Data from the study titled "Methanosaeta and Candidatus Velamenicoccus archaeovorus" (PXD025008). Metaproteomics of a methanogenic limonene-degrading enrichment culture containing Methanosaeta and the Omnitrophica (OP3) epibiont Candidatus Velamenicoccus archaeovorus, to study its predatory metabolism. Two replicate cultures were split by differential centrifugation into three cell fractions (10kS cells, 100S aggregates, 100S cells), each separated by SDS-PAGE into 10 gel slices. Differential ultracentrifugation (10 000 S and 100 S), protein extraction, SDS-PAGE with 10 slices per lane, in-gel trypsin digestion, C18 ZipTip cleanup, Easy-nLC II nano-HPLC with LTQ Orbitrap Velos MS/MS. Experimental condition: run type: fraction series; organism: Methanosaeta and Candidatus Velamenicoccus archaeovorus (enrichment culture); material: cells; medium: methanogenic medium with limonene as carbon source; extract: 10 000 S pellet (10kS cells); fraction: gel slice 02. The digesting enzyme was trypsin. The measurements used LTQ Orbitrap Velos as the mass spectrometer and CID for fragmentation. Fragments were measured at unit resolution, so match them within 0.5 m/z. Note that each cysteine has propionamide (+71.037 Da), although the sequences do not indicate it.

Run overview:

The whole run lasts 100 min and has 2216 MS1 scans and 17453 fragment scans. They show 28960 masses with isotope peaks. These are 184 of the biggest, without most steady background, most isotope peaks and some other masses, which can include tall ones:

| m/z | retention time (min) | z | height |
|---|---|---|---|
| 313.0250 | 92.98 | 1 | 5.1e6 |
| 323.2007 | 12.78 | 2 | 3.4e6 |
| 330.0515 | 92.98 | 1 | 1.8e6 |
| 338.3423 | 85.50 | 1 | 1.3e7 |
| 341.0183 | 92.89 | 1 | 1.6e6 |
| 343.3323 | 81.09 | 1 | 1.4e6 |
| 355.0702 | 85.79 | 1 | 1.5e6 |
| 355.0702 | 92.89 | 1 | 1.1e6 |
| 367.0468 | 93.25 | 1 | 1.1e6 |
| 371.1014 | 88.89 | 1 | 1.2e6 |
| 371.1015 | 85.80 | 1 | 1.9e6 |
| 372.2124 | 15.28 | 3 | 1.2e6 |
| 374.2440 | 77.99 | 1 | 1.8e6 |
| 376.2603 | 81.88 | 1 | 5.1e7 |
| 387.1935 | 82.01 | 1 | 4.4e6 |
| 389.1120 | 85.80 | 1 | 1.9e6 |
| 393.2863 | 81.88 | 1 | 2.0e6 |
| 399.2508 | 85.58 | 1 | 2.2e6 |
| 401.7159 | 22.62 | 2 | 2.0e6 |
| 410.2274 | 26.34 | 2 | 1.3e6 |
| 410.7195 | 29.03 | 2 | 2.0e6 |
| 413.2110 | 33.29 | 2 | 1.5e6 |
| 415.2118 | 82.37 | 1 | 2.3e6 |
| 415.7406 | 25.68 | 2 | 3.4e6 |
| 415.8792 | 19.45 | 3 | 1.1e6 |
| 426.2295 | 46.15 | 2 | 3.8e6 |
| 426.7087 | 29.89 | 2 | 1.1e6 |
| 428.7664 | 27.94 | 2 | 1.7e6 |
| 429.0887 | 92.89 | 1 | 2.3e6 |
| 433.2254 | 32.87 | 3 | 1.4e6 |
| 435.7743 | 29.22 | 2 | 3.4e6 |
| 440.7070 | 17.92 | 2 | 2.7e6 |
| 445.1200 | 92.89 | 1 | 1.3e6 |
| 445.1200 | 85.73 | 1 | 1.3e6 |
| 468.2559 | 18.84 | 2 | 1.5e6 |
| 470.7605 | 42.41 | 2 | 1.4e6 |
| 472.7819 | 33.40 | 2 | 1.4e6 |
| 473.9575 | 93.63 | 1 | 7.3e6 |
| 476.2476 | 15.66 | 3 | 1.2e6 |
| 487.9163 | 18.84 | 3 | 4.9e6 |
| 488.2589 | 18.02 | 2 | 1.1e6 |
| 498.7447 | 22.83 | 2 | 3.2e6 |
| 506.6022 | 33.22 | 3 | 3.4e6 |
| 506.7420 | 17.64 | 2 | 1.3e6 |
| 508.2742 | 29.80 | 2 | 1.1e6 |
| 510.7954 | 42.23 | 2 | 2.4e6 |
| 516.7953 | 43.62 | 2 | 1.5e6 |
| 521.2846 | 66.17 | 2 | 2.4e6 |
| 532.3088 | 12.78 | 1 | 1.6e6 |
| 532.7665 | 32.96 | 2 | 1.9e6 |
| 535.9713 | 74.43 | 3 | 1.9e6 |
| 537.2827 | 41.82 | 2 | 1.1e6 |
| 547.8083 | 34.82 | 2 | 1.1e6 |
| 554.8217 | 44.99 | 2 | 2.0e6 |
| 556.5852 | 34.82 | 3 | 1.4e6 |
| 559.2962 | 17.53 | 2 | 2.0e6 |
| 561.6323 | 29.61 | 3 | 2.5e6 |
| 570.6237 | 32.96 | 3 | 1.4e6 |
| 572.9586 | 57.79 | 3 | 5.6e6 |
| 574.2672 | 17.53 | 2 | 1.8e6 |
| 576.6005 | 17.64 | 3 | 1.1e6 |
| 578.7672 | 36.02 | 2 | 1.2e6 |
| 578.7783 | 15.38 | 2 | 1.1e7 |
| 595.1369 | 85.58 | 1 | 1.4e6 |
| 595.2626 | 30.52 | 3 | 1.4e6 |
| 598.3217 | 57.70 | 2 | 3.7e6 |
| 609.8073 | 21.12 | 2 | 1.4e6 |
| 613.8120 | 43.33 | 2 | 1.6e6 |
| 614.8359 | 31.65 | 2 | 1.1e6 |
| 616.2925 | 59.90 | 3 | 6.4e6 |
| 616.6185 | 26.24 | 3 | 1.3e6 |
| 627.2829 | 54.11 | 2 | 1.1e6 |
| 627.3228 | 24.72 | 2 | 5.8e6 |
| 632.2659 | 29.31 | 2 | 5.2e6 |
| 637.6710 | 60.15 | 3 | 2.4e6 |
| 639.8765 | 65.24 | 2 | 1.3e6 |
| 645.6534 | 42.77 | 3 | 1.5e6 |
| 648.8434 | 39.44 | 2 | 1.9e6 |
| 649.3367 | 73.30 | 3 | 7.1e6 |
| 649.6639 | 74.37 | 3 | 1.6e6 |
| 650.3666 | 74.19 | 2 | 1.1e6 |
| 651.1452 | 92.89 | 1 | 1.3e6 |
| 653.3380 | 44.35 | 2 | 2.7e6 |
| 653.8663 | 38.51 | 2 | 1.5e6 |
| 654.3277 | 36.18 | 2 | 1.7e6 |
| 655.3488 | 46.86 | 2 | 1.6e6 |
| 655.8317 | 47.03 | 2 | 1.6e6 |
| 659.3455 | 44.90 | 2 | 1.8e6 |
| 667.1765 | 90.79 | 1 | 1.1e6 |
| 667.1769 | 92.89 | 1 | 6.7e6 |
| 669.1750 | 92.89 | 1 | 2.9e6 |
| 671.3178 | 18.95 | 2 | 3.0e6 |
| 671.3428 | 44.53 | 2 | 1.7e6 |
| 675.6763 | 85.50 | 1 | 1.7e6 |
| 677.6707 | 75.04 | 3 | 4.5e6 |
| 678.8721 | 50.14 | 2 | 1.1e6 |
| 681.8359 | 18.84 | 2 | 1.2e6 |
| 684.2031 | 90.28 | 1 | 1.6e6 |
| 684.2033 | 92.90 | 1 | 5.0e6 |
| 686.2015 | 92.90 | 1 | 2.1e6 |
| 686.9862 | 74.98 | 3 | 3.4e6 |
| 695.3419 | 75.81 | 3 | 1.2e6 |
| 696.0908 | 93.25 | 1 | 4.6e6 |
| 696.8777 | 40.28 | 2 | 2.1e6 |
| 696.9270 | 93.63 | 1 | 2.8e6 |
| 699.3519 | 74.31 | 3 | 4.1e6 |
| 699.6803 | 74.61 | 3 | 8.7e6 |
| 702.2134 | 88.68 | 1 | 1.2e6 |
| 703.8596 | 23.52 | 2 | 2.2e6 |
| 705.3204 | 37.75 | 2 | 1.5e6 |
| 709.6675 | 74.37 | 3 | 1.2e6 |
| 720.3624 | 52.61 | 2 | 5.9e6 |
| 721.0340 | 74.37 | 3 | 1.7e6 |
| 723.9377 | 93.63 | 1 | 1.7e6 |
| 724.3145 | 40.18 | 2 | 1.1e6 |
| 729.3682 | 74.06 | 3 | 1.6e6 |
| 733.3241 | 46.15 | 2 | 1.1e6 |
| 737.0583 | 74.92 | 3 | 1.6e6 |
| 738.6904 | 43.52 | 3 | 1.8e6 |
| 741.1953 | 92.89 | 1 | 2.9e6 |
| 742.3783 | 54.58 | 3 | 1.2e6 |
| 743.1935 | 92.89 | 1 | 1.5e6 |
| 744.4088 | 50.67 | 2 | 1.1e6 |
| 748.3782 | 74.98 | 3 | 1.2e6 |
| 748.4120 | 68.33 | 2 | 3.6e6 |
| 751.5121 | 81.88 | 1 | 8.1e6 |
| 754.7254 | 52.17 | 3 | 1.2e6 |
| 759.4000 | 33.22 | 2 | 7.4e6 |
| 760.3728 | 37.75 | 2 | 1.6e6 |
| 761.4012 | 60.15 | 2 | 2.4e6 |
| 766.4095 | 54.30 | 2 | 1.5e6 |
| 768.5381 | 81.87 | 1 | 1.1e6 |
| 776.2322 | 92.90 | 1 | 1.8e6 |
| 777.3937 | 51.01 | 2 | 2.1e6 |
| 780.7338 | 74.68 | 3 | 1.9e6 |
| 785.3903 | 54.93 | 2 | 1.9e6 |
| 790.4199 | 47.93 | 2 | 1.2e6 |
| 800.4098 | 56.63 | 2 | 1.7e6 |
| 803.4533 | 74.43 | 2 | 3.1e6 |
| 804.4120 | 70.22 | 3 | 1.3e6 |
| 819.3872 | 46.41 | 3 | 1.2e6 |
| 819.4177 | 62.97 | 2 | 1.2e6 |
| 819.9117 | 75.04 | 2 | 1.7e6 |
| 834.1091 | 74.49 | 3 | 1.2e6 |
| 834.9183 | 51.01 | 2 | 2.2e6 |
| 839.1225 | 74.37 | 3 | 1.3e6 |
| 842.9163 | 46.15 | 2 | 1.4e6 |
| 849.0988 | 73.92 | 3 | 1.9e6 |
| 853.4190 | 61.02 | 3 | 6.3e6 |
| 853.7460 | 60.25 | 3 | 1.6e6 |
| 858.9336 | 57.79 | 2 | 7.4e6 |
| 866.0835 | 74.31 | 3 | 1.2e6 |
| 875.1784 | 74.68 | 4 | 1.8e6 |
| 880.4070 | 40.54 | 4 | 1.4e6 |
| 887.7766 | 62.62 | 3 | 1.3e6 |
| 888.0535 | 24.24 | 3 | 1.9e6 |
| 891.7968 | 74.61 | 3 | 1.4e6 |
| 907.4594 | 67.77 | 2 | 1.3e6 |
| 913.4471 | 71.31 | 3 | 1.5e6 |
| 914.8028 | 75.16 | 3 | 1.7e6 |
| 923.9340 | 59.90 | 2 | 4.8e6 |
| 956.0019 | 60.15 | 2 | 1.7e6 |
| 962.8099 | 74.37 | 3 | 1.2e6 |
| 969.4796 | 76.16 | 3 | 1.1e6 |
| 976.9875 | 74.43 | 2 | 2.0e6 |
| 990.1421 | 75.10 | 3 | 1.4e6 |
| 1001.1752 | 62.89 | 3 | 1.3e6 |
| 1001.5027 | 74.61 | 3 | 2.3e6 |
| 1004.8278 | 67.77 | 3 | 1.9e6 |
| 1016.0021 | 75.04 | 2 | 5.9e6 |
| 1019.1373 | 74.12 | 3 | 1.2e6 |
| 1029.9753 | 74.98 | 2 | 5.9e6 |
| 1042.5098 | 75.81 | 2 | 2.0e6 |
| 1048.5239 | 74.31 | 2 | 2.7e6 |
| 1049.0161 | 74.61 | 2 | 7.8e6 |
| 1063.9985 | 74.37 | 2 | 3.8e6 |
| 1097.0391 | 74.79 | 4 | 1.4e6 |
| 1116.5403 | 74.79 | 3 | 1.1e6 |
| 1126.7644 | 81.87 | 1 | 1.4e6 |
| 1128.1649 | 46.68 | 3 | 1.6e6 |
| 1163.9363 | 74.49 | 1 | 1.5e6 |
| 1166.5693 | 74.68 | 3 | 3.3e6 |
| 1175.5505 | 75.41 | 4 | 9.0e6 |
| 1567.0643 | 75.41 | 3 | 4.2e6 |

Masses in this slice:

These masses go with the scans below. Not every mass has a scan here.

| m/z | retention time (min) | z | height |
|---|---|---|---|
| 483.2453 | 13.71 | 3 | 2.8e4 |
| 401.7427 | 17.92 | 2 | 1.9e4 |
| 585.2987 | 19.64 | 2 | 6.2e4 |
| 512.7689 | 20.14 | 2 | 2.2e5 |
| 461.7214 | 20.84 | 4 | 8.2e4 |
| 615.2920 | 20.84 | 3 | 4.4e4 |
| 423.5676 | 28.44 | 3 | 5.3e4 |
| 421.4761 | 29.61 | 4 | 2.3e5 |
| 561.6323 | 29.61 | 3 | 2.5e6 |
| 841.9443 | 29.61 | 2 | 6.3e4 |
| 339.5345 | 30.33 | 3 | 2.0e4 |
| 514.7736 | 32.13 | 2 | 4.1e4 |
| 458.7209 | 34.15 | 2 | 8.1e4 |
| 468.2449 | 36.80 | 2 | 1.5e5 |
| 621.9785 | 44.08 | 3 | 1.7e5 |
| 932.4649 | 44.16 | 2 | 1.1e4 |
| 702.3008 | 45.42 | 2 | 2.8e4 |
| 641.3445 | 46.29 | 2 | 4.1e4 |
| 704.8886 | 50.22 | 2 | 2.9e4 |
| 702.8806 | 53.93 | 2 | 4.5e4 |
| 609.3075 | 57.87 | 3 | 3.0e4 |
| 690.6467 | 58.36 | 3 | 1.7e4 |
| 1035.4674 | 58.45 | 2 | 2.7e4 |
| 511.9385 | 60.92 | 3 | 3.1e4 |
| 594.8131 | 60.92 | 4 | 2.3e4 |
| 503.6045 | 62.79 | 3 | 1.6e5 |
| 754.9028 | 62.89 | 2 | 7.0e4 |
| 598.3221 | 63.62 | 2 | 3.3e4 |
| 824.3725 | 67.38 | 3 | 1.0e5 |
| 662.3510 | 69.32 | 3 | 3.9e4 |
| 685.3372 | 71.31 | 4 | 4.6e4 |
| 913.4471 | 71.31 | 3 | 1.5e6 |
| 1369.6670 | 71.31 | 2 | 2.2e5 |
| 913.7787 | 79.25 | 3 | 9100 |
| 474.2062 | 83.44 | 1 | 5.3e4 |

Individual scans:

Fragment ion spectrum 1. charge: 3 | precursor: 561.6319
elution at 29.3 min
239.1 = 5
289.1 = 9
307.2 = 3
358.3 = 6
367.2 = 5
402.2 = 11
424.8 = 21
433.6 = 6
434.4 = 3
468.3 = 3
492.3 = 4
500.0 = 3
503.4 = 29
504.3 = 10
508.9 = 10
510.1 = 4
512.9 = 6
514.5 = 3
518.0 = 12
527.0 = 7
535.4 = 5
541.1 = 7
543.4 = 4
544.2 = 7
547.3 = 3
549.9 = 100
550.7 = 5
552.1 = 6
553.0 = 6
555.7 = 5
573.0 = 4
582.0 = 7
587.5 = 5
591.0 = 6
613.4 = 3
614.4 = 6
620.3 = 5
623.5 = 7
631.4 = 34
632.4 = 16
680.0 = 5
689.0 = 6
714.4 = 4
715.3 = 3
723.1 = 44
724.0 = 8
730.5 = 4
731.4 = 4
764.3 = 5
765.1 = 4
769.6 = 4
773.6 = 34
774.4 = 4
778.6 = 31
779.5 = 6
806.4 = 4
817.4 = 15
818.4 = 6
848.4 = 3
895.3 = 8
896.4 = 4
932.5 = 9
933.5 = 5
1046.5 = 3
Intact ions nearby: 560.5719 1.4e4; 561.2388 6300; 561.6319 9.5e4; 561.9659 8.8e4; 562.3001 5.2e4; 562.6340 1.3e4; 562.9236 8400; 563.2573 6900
Top candidate: HTGVDKLDSVQTIGGR (99%)
Peak annotations: 239.1 b2 | 289.1 y3 | 402.2 y4 | 424.8 b8-H2O^2 | 503.4 y5 | 504.3 y5 M+1 | 518.0 b10-H2O^2 | 614.4 y6-NH3 | 620.3 b6-H2O | 631.4 y6 | 632.4 y6 M+1 | 723.1 y14^2 | 730.5 y7 | 773.6 y15^2 | 817.4 y8 | 818.4 y8 M+1 | 848.4 b8-H2O | 932.5 y9 | 933.5 y9 M+1

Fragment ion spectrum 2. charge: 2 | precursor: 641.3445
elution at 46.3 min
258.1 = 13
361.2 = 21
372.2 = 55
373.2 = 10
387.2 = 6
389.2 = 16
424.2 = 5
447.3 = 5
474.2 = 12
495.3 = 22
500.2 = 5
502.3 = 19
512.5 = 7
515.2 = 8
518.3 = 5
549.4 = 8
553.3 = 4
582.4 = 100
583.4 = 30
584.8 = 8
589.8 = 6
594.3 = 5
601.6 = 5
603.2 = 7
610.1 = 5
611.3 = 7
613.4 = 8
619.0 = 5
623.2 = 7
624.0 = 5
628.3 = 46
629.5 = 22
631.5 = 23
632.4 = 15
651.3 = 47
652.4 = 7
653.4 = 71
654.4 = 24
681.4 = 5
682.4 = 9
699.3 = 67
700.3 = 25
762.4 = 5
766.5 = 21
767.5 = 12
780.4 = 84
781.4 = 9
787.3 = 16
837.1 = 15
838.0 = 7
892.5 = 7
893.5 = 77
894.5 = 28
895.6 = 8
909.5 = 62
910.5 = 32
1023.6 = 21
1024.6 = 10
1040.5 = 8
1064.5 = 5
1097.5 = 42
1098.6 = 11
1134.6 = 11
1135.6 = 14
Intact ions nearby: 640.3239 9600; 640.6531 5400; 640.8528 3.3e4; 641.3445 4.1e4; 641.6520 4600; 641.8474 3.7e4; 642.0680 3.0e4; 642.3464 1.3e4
Top candidate: LAGFIEGVNYAK (99%)
Peak annotations: 361.2 a4 | 389.2 b4 | 447.3 y8^2 | 495.3 y4 | 502.3 b5 | 549.4 y10^2 | 584.8 y11^2 | 594.3 y5 | 613.4 b6-H2O | 631.5 b6 | 651.3 y6 | 652.4 y6 M+1 | 762.4 y7-H2O | 780.4 y7 | 781.4 y7 M+1 | 893.5 y8 | 894.5 y8 M+1 | 1023.6 y9-NH3 | 1024.6 y9-NH3 M+1 | 1040.5 y9 | 1064.5 b10 | 1097.5 y10 | 1098.6 y10 M+1 | 1135.6 b11

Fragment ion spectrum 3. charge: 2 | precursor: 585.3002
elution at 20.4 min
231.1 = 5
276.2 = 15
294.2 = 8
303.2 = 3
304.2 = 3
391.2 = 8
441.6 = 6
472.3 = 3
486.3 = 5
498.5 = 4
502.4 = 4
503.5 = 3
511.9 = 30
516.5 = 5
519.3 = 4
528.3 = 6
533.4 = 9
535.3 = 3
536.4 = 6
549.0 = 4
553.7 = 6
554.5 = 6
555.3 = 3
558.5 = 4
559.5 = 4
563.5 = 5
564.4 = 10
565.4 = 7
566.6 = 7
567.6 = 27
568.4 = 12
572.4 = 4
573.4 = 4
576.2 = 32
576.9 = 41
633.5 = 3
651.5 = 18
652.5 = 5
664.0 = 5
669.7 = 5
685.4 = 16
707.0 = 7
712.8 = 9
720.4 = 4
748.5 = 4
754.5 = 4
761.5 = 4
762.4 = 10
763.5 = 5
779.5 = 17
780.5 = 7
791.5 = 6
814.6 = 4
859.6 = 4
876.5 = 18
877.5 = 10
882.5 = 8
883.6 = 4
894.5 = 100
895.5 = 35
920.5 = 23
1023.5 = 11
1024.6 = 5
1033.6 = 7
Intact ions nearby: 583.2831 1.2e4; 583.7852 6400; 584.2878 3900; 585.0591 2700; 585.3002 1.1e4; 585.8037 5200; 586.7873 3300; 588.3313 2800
Top candidate: FKDQSGNVFK (99%)
Peak annotations: 276.2 b2 | 294.2 y2 | 391.2 b3 | 502.4 b4-NH3 | 511.9 y9^2 | 519.3 b4 | 564.4 y5 | 576.2 p-H2O^2 | 633.5 y6-H2O | 651.5 y6 | 652.5 y6 M+1 | 761.5 y7-H2O | 762.4 y7-NH3 | 763.5 y7-NH3 M+1 | 779.5 y7 | 780.5 y7 M+1 | 876.5 b8 | 877.5 b8 M+1 | 894.5 y8 | 895.5 y8 M+1 | 1023.5 b9 | 1024.6 b9 M+1

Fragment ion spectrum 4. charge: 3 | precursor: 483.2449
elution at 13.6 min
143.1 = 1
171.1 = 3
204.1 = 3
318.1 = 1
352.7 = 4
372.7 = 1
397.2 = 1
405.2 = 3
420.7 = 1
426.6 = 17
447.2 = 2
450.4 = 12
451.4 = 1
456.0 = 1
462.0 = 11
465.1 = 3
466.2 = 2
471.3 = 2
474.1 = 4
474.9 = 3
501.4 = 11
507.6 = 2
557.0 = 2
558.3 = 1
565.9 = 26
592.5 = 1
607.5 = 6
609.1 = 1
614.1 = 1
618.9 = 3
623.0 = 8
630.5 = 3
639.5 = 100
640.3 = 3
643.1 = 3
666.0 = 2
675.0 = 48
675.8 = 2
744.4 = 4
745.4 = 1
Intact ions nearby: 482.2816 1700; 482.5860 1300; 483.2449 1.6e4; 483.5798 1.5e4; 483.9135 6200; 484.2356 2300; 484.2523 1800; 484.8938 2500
Top candidate: VAM[Oxidation]ETRPSNIEGK (99%)
Peak annotations: 171.1 b2 | 204.1 y2 | 352.7 b6^2 | 426.6 y11^3 | 450.4 y12^3 | 501.4 y9^2 | 565.9 y10^2 | 623.0 b11^2 | 639.5 y11^2 | 675.0 y12^2 | 744.4 y7 | 745.4 y7 M+1

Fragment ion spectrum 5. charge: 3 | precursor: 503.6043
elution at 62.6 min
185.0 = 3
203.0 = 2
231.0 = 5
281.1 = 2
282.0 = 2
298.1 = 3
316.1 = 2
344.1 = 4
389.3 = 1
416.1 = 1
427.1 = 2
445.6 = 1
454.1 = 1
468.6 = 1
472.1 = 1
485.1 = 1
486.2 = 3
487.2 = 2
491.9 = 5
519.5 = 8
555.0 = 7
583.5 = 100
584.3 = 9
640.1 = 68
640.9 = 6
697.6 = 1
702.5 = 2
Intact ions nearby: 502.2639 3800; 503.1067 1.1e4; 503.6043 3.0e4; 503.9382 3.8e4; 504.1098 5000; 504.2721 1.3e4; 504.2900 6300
Top candidate: DDIGAFLPEYLKK (99%)
Peak annotations: 231.0 b2 | 344.1 b3 | 427.1 y11^3 | 519.5 y8^2 | 555.0 y9^2 | 583.5 y10^2 | 640.1 y11^2

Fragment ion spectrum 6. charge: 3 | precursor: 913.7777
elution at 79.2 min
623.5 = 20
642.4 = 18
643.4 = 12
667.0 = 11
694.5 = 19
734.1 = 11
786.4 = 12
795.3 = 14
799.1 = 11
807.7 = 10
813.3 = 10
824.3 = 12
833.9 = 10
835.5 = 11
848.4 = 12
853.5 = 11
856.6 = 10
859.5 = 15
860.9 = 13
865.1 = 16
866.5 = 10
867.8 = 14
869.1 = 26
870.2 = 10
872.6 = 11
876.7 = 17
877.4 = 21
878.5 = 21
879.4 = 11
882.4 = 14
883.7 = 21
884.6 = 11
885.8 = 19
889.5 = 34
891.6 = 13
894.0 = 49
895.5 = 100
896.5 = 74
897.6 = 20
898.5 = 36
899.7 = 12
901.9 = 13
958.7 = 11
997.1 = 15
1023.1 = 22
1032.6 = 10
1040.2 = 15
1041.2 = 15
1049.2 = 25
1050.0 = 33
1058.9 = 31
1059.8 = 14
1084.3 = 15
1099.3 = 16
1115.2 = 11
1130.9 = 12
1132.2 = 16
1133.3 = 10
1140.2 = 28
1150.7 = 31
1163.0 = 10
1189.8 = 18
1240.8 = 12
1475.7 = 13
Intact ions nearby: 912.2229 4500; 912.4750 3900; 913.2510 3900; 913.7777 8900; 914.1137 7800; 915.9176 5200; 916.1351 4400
Top candidate: NWNQVGSSNSN[Deamidated]ATDIDLDLAYVTLK (40%); NWNQVGSSN[Deamidated]SNATDIDLDLAYVTLK (25%); NWNQVGSSNSNATDIDLDLAYVTLK isolated at M+1 (10%); N[Deamidated]WNQVGSSNSNATDIDLDLAYVTLK (5%)
Peak annotations for the first candidate: 623.5 y5 | 642.4 b5 | 694.5 y6 | 786.4 b7 | 807.7 y7 | 1050.0 y20^2 or b20-H2O^2 | 1058.9 b20^2 | 1099.3 y21^2 | 1150.7 y10 | 1240.8 b23^2

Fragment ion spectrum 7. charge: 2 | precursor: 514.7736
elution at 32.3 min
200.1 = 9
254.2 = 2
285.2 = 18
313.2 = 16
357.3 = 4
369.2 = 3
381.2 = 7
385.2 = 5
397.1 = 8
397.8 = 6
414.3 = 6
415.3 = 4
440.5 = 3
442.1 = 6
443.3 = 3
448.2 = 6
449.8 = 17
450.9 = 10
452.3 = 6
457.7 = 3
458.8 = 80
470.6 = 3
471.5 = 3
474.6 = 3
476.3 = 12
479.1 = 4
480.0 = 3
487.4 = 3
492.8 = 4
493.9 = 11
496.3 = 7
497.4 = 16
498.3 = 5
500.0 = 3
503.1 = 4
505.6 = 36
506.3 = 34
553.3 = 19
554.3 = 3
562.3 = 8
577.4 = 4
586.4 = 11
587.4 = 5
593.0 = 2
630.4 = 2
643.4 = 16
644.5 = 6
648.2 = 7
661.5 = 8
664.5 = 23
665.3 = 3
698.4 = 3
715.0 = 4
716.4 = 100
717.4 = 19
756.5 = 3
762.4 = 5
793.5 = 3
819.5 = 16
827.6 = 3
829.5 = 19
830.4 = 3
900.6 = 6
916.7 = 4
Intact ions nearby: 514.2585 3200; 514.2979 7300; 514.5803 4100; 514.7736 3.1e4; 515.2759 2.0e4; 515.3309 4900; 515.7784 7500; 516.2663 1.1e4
Top candidate: AGAIYTASFK (99%)
Peak annotations: 200.1 b3 | 285.2 a4 | 313.2 b4 | 381.2 y3 | 448.2 a5 | 452.3 y4 | 476.3 b5 | 505.6 p-H2O^2 | 553.3 y5 | 554.3 y5 M+1 | 577.4 b6 | 630.4 b7-H2O | 698.4 y6-H2O | 716.4 y6 | 717.4 y6 M+1 | 829.5 y7 | 830.4 y7 M+1 | 900.6 y8

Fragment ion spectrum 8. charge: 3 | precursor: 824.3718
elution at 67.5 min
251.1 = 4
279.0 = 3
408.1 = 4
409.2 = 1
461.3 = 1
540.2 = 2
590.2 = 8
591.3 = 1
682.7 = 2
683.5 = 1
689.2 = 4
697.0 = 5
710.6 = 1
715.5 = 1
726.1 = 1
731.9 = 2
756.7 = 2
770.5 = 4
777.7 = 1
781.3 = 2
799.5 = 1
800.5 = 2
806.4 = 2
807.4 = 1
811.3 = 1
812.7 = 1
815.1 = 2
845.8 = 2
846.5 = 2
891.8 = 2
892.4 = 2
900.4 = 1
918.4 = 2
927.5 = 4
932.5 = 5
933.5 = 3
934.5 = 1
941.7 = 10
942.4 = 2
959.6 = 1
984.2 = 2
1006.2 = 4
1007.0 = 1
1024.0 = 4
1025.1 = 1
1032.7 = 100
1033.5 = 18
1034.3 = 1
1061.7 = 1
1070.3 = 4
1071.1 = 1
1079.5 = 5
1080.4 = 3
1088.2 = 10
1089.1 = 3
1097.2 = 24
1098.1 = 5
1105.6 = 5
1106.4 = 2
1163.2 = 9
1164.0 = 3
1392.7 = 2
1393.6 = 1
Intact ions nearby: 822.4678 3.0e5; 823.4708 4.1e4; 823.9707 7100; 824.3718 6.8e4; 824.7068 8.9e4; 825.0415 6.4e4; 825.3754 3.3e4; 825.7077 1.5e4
Top candidate: DYEPLYHPDYVFDQVEQADK (99%)
Peak annotations: 251.1 a2 | 279.0 b2 | 408.1 b3 | 409.2 b3 M+1 | 689.2 y6 | 697.0 b11^2 | 770.5 b12^2 | 845.8 y14^2 | 891.8 b14^2 | 918.4 b7 | 927.5 y15^2 | 941.7 b15^2 | 1006.2 b16^2 | 1032.7 y17^2 | 1070.3 b17^2 | 1079.5 y9 | 1080.4 y9 M+1 | 1088.2 y18-H2O^2 | 1097.2 y18^2 | 1105.6 b18^2 | 1163.2 b19^2

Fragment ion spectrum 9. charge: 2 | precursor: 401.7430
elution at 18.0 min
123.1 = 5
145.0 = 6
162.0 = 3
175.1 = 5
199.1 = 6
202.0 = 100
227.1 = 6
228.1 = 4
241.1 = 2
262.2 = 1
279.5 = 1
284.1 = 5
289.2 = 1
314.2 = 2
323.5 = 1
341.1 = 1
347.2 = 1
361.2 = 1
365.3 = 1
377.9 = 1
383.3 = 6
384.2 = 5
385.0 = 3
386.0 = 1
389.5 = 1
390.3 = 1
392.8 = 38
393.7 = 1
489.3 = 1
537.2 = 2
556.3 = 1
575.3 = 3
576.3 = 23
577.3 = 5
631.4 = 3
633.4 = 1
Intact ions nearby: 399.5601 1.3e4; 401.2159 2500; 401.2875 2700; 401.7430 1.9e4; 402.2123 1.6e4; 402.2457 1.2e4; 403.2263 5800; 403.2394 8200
Top candidate: LLSQVSR (98%)
Peak annotations: 175.1 y1 | 199.1 a2 | 227.1 b2 | 314.2 b3 | 392.8 p-H2O^2 | 576.3 y5 | 577.3 y5 M+1

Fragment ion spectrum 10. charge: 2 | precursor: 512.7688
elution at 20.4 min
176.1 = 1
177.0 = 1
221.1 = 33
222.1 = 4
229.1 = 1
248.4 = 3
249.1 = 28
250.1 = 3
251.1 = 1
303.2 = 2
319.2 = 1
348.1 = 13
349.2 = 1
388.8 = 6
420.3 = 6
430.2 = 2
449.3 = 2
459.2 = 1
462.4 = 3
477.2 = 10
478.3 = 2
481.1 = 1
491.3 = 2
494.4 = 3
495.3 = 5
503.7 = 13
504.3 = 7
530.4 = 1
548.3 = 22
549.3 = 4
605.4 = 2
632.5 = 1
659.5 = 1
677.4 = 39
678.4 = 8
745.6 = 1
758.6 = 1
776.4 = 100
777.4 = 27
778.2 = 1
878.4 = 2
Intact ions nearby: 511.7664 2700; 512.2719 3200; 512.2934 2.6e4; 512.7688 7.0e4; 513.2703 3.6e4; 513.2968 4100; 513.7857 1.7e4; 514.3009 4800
Top candidate: TFVEGATATK (99%)
Peak annotations: 221.1 a2 | 249.1 b2 | 319.2 y3 | 348.1 b3 | 388.8 y8^2 | 420.3 y4 | 462.4 y9^2 | 477.2 b4 | 478.3 b4 M+1 | 491.3 y5 | 503.7 p-H2O^2 | 548.3 y6 | 549.3 y6 M+1 | 677.4 y7 | 678.4 y7 M+1 | 776.4 y8 | 777.4 b8 | 878.4 b9

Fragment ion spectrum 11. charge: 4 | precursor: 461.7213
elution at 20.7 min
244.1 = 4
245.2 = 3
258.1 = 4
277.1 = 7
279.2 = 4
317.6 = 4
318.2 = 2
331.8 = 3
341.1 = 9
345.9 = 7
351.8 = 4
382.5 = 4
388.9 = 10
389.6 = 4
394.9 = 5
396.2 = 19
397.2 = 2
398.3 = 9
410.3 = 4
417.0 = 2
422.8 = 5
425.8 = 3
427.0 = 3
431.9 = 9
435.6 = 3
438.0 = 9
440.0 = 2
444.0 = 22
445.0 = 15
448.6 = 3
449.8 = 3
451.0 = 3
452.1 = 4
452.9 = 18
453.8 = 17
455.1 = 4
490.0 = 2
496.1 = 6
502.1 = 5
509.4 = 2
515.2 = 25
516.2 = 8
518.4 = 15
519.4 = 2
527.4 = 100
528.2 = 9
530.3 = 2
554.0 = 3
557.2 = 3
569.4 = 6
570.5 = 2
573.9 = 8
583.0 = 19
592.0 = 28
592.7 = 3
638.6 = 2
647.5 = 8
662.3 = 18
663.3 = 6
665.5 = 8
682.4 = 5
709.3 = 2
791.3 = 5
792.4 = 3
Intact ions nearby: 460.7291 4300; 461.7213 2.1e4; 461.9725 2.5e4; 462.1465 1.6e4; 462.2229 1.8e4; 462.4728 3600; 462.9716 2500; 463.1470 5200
Top candidate: SPGVCFEEEQHPTGKK (99%)
Peak annotations: 341.1 b4 | 396.2 b7^2 | 398.3 y7^2 | 444.0 y11^3 | 515.2 b5 | 516.2 b5 M+1 | 518.4 y9-H2O^2 | 527.4 y9^2 | 530.3 y5 | 583.0 y10-H2O^2 | 592.0 y10^2 | 662.3 b6 | 663.3 b6 M+1 | 665.5 y11^2 | 791.3 b7 | 792.4 b7 M+1

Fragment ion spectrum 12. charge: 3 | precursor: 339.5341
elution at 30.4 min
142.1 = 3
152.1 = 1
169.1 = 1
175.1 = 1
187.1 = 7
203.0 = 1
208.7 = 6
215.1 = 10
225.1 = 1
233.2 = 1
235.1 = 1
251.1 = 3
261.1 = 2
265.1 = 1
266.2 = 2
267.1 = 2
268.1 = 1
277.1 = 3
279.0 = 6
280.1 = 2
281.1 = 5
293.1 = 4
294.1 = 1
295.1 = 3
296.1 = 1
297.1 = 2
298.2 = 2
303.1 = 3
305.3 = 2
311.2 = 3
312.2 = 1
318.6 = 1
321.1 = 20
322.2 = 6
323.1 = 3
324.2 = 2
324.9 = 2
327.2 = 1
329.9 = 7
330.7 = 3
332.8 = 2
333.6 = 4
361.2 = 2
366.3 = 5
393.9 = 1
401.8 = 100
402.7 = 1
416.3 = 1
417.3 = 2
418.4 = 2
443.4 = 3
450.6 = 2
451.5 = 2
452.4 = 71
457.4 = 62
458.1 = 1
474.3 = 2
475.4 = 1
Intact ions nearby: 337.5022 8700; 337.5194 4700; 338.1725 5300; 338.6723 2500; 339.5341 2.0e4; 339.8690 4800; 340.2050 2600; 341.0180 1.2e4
Top candidate: LTAWELKR (99%)
Peak annotations: 187.1 a2 | 215.1 b2 | 303.1 y2 | 366.3 y5^2 | 401.8 y6^2 | 452.4 y7^2

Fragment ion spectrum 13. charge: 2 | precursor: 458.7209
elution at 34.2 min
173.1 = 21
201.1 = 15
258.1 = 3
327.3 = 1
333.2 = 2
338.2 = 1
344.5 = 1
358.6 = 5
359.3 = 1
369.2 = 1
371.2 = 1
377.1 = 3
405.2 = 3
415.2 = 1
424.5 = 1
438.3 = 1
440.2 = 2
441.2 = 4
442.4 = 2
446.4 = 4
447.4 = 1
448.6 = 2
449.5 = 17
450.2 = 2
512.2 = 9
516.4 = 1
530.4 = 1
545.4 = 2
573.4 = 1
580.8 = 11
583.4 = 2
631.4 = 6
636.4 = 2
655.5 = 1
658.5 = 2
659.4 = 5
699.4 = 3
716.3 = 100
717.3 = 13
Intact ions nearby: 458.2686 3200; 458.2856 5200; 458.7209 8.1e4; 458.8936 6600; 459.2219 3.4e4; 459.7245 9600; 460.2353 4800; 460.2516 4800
Top candidate: SIGFCYR (99%)
Peak annotations: 173.1 a2 | 201.1 b2 | 258.1 b3 | 358.6 y5^2 | 405.2 b4 | 449.5 p-H2O^2 | 512.2 y3 | 659.4 y4 | 699.4 y5-NH3 | 716.3 y5 | 717.3 y5 M+1

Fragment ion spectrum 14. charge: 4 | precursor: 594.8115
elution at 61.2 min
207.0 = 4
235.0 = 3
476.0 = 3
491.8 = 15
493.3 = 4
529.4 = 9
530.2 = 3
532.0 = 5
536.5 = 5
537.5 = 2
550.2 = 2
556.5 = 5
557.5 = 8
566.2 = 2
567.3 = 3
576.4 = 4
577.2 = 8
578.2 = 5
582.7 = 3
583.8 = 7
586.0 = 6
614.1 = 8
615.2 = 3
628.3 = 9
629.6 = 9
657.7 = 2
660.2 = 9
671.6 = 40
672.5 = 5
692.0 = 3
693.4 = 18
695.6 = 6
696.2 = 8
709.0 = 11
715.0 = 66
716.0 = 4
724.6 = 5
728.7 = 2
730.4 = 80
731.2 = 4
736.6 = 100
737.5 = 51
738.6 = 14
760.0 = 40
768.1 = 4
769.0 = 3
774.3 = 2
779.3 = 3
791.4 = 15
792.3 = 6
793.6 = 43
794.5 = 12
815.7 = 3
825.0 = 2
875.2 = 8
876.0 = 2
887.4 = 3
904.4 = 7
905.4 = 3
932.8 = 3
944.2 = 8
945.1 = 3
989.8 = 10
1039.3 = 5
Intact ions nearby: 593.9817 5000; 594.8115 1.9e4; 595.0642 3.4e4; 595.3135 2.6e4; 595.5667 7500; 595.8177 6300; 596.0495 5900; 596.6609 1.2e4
Top candidate: VAEVNDYLMDLYIHNKPITK (99%)
Peak annotations: 491.8 y12^3 | 529.4 y13^3 | 557.5 y9^2 | 628.3 b6 | 660.2 y16^3 | 671.6 y11^2 | 693.4 y17^3 | 760.0 y19^3 | 774.3 b7-NH3 | 791.4 b7 | 792.3 b7 M+1 | 793.6 y13^2 | 875.2 y14^2 | 904.4 b8 | 905.4 b8 M+1 | 989.8 y16^2

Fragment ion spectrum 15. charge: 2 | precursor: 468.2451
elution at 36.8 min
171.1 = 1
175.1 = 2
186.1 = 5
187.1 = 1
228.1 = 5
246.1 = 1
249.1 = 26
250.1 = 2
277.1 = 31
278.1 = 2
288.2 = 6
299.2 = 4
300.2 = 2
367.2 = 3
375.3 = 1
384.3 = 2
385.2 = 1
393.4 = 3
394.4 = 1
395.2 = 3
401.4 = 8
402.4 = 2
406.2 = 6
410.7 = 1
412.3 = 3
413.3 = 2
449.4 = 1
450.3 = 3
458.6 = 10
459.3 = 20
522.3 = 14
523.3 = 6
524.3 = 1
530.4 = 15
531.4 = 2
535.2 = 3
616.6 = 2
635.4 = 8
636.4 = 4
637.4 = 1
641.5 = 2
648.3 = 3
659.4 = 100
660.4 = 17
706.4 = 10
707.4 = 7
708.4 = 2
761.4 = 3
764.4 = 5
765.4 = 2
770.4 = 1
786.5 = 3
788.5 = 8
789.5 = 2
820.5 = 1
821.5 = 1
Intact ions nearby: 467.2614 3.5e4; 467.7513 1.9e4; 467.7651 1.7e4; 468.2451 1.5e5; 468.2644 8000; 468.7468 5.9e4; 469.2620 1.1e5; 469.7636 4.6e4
Top candidate: FEEEILR (99%)
Peak annotations: 175.1 y1 | 249.1 a2 | 277.1 b2 | 288.2 y2 | 401.4 y3 | 402.4 y3 M+1 | 406.2 b3 | 459.3 p-H2O^2 | 530.4 y4 | 531.4 y4 M+1 | 535.2 b4 | 648.3 b5 | 659.4 y5 | 660.4 y5 M+1 | 761.4 b6 | 788.5 y6 | 789.5 y6 M+1

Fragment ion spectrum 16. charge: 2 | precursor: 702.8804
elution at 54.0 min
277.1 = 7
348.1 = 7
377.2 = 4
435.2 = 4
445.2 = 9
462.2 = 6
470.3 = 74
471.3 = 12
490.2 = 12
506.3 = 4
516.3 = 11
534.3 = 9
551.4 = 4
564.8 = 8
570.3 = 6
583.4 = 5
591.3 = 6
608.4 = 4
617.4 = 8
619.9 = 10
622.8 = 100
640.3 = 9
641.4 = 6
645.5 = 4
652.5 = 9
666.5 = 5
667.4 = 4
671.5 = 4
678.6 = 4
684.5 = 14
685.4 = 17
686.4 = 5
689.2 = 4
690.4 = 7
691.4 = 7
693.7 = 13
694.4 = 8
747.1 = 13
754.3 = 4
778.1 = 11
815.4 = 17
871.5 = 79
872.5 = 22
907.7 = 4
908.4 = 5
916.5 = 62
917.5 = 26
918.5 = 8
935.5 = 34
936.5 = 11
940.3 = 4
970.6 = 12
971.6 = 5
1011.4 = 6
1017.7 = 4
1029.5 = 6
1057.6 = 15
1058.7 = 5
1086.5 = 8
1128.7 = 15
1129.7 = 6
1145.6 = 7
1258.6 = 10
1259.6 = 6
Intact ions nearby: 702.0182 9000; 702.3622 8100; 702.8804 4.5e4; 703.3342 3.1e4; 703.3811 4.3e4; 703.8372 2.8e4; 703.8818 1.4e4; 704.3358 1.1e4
Top candidate: FEASVCGGIPIIK (99%)
Peak annotations: 277.1 b2 | 348.1 b3 | 435.2 b4 | 470.3 y4 | 471.3 y4 M+1 | 506.3 a5 | 516.3 b5-H2O | 534.3 b5 | 564.8 y11^2 | 583.4 y5 | 640.3 y6 | 690.4 b6-H2O | 693.7 p-H2O^2 | 871.5 y8 | 872.5 y8 M+1 | 935.5 b9 | 936.5 b9 M+1 | 970.6 y9 | 971.6 y9 M+1 | 1057.6 y10 | 1058.7 y10 M+1 | 1128.7 y11 | 1129.7 y11 M+1 | 1145.6 b11 | 1258.6 b12 | 1259.6 b12 M+1

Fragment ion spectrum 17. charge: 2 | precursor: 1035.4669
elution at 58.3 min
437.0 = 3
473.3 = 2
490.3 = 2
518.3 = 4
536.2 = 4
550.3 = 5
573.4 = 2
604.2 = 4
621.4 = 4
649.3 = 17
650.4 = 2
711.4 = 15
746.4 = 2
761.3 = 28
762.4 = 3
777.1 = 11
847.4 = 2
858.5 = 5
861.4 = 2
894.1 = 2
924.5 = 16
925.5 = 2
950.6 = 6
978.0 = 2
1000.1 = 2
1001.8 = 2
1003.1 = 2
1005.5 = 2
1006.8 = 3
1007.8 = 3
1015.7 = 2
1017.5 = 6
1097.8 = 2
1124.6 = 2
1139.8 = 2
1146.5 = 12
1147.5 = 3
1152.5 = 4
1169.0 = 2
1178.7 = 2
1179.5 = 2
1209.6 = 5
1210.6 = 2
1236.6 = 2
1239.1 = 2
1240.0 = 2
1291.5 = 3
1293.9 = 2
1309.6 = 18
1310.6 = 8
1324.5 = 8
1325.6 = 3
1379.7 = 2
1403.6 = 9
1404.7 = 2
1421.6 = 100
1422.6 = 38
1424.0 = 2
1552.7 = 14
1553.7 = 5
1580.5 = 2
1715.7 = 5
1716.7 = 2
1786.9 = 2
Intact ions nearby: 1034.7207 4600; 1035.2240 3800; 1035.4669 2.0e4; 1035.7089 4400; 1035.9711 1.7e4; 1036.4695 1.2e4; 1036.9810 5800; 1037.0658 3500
Top candidate: AVLAYMPN[Deamidated]GDIYPCDEAR (99%)
Peak annotations: 518.3 b5 | 621.4 a6 | 649.3 b6 | 650.4 b6 M+1 | 711.4 y12^2 | 746.4 b7 | 761.3 y6 | 762.4 y6 M+1 | 777.1 y13^2 | 858.5 y14^2 | 894.1 y15^2 | 924.5 y7 | 925.5 y7 M+1 | 950.6 y16^2 | 1000.1 y17^2 | 1005.5 a10 | 1146.5 b11 | 1147.5 b11 M+1 | 1152.5 y9 | 1209.6 y10 | 1210.6 y10 M+1 | 1291.5 b12-H2O | 1309.6 b12 | 1310.6 b12 M+1 | 1324.5 y11 | 1325.6 y11 M+1 | 1403.6 y12-H2O | 1404.7 y12-H2O M+1 | 1421.6 y12 | 1422.6 y12 M+1 | 1552.7 y13 | 1553.7 y13 M+1 | 1715.7 y14 | 1716.7 y14 M+1

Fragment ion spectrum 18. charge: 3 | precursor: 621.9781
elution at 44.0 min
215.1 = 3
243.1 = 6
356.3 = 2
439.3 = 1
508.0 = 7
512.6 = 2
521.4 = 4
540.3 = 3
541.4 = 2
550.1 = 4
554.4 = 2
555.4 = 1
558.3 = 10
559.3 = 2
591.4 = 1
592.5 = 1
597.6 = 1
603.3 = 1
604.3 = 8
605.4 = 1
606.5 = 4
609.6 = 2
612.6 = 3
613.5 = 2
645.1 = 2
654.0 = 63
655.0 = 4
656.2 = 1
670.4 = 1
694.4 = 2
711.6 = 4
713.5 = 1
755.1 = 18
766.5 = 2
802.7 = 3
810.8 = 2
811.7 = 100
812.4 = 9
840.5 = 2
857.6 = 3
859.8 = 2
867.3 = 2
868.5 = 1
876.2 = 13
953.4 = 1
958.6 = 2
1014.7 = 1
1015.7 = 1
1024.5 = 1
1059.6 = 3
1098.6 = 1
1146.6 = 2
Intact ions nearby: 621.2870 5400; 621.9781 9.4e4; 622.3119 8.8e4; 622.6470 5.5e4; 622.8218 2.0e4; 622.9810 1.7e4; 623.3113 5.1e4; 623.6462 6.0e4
Top candidate: IELSDPGKEEIVDYEK (99%)
Peak annotations: 215.1 a2 | 243.1 b2 | 540.3 b5-H2O | 550.1 b10^2 | 558.3 b5 | 559.3 b5 M+1 | 606.5 b11^2 | 654.0 y11^2 | 694.4 b7-H2O | 711.6 y12^2 | 755.1 y13^2 | 766.5 y6 | 811.7 y14^2 | 840.5 b8 | 876.2 y15^2

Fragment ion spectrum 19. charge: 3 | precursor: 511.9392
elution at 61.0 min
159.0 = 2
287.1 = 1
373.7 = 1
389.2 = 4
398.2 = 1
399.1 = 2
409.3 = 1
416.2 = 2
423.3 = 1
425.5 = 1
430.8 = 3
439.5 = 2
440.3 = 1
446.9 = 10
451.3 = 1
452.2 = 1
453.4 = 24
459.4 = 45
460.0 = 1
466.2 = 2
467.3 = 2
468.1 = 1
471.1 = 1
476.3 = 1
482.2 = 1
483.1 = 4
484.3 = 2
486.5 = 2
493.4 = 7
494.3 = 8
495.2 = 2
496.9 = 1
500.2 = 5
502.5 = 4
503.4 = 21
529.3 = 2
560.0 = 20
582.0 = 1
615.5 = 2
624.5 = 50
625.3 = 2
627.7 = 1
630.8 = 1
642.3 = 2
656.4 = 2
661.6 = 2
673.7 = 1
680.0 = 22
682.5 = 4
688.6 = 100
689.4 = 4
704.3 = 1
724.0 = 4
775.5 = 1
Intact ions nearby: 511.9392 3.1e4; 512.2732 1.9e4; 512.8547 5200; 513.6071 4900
Top candidate: SAQELLDEFGLRR (99%)
Peak annotations: 159.0 b2 | 389.2 y6^2 | 416.2 b4 | 446.9 y7^2 | 453.4 y11-H2O^3 | 459.4 y11^3 | 484.3 y4-NH3 | 494.3 y8-H2O^2 | 503.4 y8^2 | 529.3 b5 | 560.0 y9^2 | 624.5 y10^2 | 688.6 y11^2 | 724.0 y12^2

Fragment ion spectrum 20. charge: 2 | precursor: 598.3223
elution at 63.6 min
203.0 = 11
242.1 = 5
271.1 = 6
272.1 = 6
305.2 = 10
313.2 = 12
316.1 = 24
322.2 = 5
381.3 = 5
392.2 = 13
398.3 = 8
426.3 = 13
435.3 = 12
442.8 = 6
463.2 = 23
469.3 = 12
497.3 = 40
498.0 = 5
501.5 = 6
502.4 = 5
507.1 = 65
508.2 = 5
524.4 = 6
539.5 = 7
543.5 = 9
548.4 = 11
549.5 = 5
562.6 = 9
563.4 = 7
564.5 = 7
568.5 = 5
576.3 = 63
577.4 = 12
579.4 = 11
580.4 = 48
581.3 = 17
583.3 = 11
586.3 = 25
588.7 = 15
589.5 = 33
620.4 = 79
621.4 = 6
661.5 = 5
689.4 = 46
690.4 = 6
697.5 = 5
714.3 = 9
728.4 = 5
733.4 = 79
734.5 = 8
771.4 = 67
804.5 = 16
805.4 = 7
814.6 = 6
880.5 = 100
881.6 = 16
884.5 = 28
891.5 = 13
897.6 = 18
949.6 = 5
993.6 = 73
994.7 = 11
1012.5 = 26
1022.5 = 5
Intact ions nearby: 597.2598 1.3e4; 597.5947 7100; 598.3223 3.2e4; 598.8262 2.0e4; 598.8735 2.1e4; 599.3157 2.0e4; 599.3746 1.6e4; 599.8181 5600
Top candidate: AMLFLLDSSAK (99%)
Peak annotations: 203.0 b2 | 305.2 y3 | 316.1 b3 | 392.2 y4 | 435.3 a4 | 463.2 b4 | 497.3 y9^2 | 507.1 y5 | 508.2 y5 M+1 | 576.3 b5 | 577.4 b5 M+1 | 589.5 p-H2O^2 | 620.4 y6 | 621.4 y6 M+1 | 689.4 b6 | 690.4 b6 M+1 | 733.4 y7 | 734.5 y7 M+1 | 804.5 b7 | 805.4 b7 M+1 | 880.5 y8 | 881.6 y8 M+1 | 891.5 b8 | 993.6 y9 | 994.7 y9 M+1

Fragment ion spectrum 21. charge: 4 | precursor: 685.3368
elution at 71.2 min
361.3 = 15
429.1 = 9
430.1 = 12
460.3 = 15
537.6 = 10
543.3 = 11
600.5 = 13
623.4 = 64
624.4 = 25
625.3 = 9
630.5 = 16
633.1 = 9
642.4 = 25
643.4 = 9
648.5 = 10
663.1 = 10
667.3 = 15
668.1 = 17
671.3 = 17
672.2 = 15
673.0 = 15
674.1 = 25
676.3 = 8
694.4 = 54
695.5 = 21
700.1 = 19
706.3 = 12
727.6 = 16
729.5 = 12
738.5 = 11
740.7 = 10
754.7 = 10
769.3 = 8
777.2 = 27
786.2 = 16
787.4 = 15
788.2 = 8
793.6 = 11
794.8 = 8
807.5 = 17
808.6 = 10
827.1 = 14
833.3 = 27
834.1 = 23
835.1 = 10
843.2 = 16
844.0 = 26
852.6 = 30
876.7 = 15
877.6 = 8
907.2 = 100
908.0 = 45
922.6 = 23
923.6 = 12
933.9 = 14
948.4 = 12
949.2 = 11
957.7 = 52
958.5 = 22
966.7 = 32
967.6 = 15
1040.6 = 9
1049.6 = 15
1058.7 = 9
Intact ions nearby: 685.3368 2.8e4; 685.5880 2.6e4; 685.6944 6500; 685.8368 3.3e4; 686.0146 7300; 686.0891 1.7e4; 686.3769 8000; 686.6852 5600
Top candidate: NWNQVGSSNSNATDIDLDLAYVTLK (99%)
Peak annotations: 361.3 y3 | 460.3 y4 | 543.3 b4 | 623.4 y5 | 624.4 y5 M+1 | 630.5 b12^2 | 642.4 b5 | 643.4 b5 M+1 | 694.4 y6 | 695.5 y6 M+1 | 738.5 b14^2 | 740.7 y13^2 | 807.5 y7 | 808.6 y7 M+1 | 852.6 b16^2 | 876.7 y16^2 | 922.6 y8 | 923.6 y8 M+1 | 957.7 b18-H2O^2 | 966.7 b18^2 | 1058.7 b20^2

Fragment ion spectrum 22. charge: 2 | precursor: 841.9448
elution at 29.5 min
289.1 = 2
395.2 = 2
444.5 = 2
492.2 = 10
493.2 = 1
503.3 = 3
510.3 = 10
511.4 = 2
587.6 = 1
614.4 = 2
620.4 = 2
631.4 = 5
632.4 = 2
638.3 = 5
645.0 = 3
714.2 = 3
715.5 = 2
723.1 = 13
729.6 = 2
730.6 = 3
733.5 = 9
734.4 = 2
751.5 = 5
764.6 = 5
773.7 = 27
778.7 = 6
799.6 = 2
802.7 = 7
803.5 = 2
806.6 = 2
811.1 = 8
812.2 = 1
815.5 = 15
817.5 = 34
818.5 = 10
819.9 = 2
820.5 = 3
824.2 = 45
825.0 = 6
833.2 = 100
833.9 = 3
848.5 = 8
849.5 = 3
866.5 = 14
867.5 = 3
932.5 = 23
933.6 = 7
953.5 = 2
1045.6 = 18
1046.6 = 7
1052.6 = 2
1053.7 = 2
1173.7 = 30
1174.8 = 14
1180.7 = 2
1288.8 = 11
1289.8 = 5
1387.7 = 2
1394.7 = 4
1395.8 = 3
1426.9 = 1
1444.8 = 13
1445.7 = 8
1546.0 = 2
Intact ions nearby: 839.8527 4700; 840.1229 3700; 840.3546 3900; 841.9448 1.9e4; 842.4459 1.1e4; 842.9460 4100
Same neutral mass as scan 1, at another charge and at about the same time. The peaks in common include scan 1's y5, y6, y7, y8, y9, y14^2 and y15^2.
Top candidate: HTGVDKLDSVQTIGGR (99%)
Peak annotations: 395.2 b4 | 492.2 b5-H2O | 493.2 b5-H2O M+1 | 503.3 y5 | 510.3 b5 | 511.4 b5 M+1 | 620.4 b6-H2O | 631.4 y6 | 632.4 y6 M+1 | 638.3 b6 | 645.0 y12^2 | 723.1 y14^2 | 730.6 y7 | 733.5 b7-H2O | 751.5 b7 | 764.6 y15-H2O^2 | 773.7 y15^2 | 817.5 y8 | 818.5 y8 M+1 | 833.2 p-H2O^2 | 848.5 b8-H2O | 866.5 b8 | 867.5 b8 M+1 | 932.5 y9 | 933.6 y9 M+1 | 953.5 b9 | 1045.6 y10 | 1046.6 y10 M+1 | 1052.6 b10 | 1053.7 b10 M+1 | 1173.7 y11 | 1174.8 y11 M+1 | 1180.7 b11 | 1288.8 y12 | 1289.8 y12 M+1 | 1394.7 b13 | 1395.8 b13 M+1 | 1444.8 y14 | 1445.7 y14 M+1

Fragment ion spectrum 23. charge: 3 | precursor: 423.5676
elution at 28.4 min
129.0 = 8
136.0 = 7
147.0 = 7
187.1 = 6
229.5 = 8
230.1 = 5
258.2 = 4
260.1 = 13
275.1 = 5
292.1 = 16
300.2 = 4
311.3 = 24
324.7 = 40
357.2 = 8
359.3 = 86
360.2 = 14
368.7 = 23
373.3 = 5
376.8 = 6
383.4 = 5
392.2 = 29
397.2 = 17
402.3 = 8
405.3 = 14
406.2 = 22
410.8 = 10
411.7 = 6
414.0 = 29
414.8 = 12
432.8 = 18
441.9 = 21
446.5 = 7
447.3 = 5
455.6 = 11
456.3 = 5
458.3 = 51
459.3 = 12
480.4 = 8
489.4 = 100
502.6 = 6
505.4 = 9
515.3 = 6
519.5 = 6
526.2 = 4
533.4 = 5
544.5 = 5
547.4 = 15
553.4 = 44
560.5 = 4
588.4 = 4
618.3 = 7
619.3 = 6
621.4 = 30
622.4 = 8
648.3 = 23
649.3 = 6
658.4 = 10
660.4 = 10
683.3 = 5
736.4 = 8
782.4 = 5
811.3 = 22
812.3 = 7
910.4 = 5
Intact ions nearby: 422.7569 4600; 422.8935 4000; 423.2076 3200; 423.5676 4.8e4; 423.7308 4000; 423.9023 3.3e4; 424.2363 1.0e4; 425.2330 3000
Top candidate: YKPSGDYVVIK (99%)
Peak annotations: 147.0 y1 | 258.2 b5-H2O^2 | 260.1 y2 | 275.1 b2-NH3 | 292.1 b2 | 311.3 y5^2 | 324.7 b6^2 | 359.3 y3 | 360.2 y3 M+1 | 368.7 y6^2 | 397.2 y7^2 or b7-H2O^2 | 406.2 b7^2 | 455.6 b8^2 | 458.3 y4 | 459.3 y4 M+1 | 489.4 y9^2 | 505.4 b9^2 | 533.4 b5 | 553.4 y10^2 | 621.4 y5 | 622.4 y5 M+1 | 648.3 b6 | 649.3 b6 M+1 | 736.4 y6 | 811.3 b7 | 812.3 b7 M+1 | 910.4 b8

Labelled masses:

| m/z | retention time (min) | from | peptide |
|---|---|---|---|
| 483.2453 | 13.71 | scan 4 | VAM[Oxidation]ETRPSNIEGK |
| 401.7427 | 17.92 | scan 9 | LLSQVSR |
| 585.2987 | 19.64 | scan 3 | FKDQSGNVFK |
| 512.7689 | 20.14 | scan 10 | TFVEGATATK |
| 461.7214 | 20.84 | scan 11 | SPGVCFEEEQHPTGKK |
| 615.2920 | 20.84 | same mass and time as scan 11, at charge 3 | SPGVCFEEEQHPTGKK |
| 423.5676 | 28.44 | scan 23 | YKPSGDYVVIK |
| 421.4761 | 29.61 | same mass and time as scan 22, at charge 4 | HTGVDKLDSVQTIGGR |
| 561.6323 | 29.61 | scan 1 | HTGVDKLDSVQTIGGR |
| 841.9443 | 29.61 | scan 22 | HTGVDKLDSVQTIGGR |
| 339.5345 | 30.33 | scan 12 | LTAWELKR |
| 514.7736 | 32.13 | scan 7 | AGAIYTASFK |
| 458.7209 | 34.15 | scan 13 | SIGFCYR |
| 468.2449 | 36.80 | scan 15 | FEEEILR |
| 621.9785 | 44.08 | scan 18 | IELSDPGKEEIVDYEK |
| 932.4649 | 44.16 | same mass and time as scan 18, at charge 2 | IELSDPGKEEIVDYEK |
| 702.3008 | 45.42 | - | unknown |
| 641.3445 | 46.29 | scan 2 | LAGFIEGVNYAK |
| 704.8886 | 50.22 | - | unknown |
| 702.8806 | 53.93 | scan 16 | FEASVCGGIPIIK |
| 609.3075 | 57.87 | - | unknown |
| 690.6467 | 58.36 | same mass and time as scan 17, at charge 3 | AVLAYMPN[Deamidated]GDIYPCDEAR |
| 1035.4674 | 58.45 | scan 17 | AVLAYMPN[Deamidated]GDIYPCDEAR |
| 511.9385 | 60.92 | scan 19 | SAQELLDEFGLRR |
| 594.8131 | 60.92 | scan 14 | VAEVNDYLMDLYIHNKPITK |
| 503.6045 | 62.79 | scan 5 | DDIGAFLPEYLKK |
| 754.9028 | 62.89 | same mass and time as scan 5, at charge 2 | DDIGAFLPEYLKK |
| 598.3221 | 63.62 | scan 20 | AMLFLLDSSAK |
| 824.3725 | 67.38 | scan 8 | DYEPLYHPDYVFDQVEQADK |
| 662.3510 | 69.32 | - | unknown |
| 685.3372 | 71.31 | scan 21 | NWNQVGSSNSNATDIDLDLAYVTLK |
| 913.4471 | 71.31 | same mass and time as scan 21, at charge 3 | NWNQVGSSNSNATDIDLDLAYVTLK |
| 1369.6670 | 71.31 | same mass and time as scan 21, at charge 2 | NWNQVGSSNSNATDIDLDLAYVTLK |
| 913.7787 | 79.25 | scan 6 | NWNQVGSSNSN[Deamidated]ATDIDLDLAYVTLK (only a guess) |
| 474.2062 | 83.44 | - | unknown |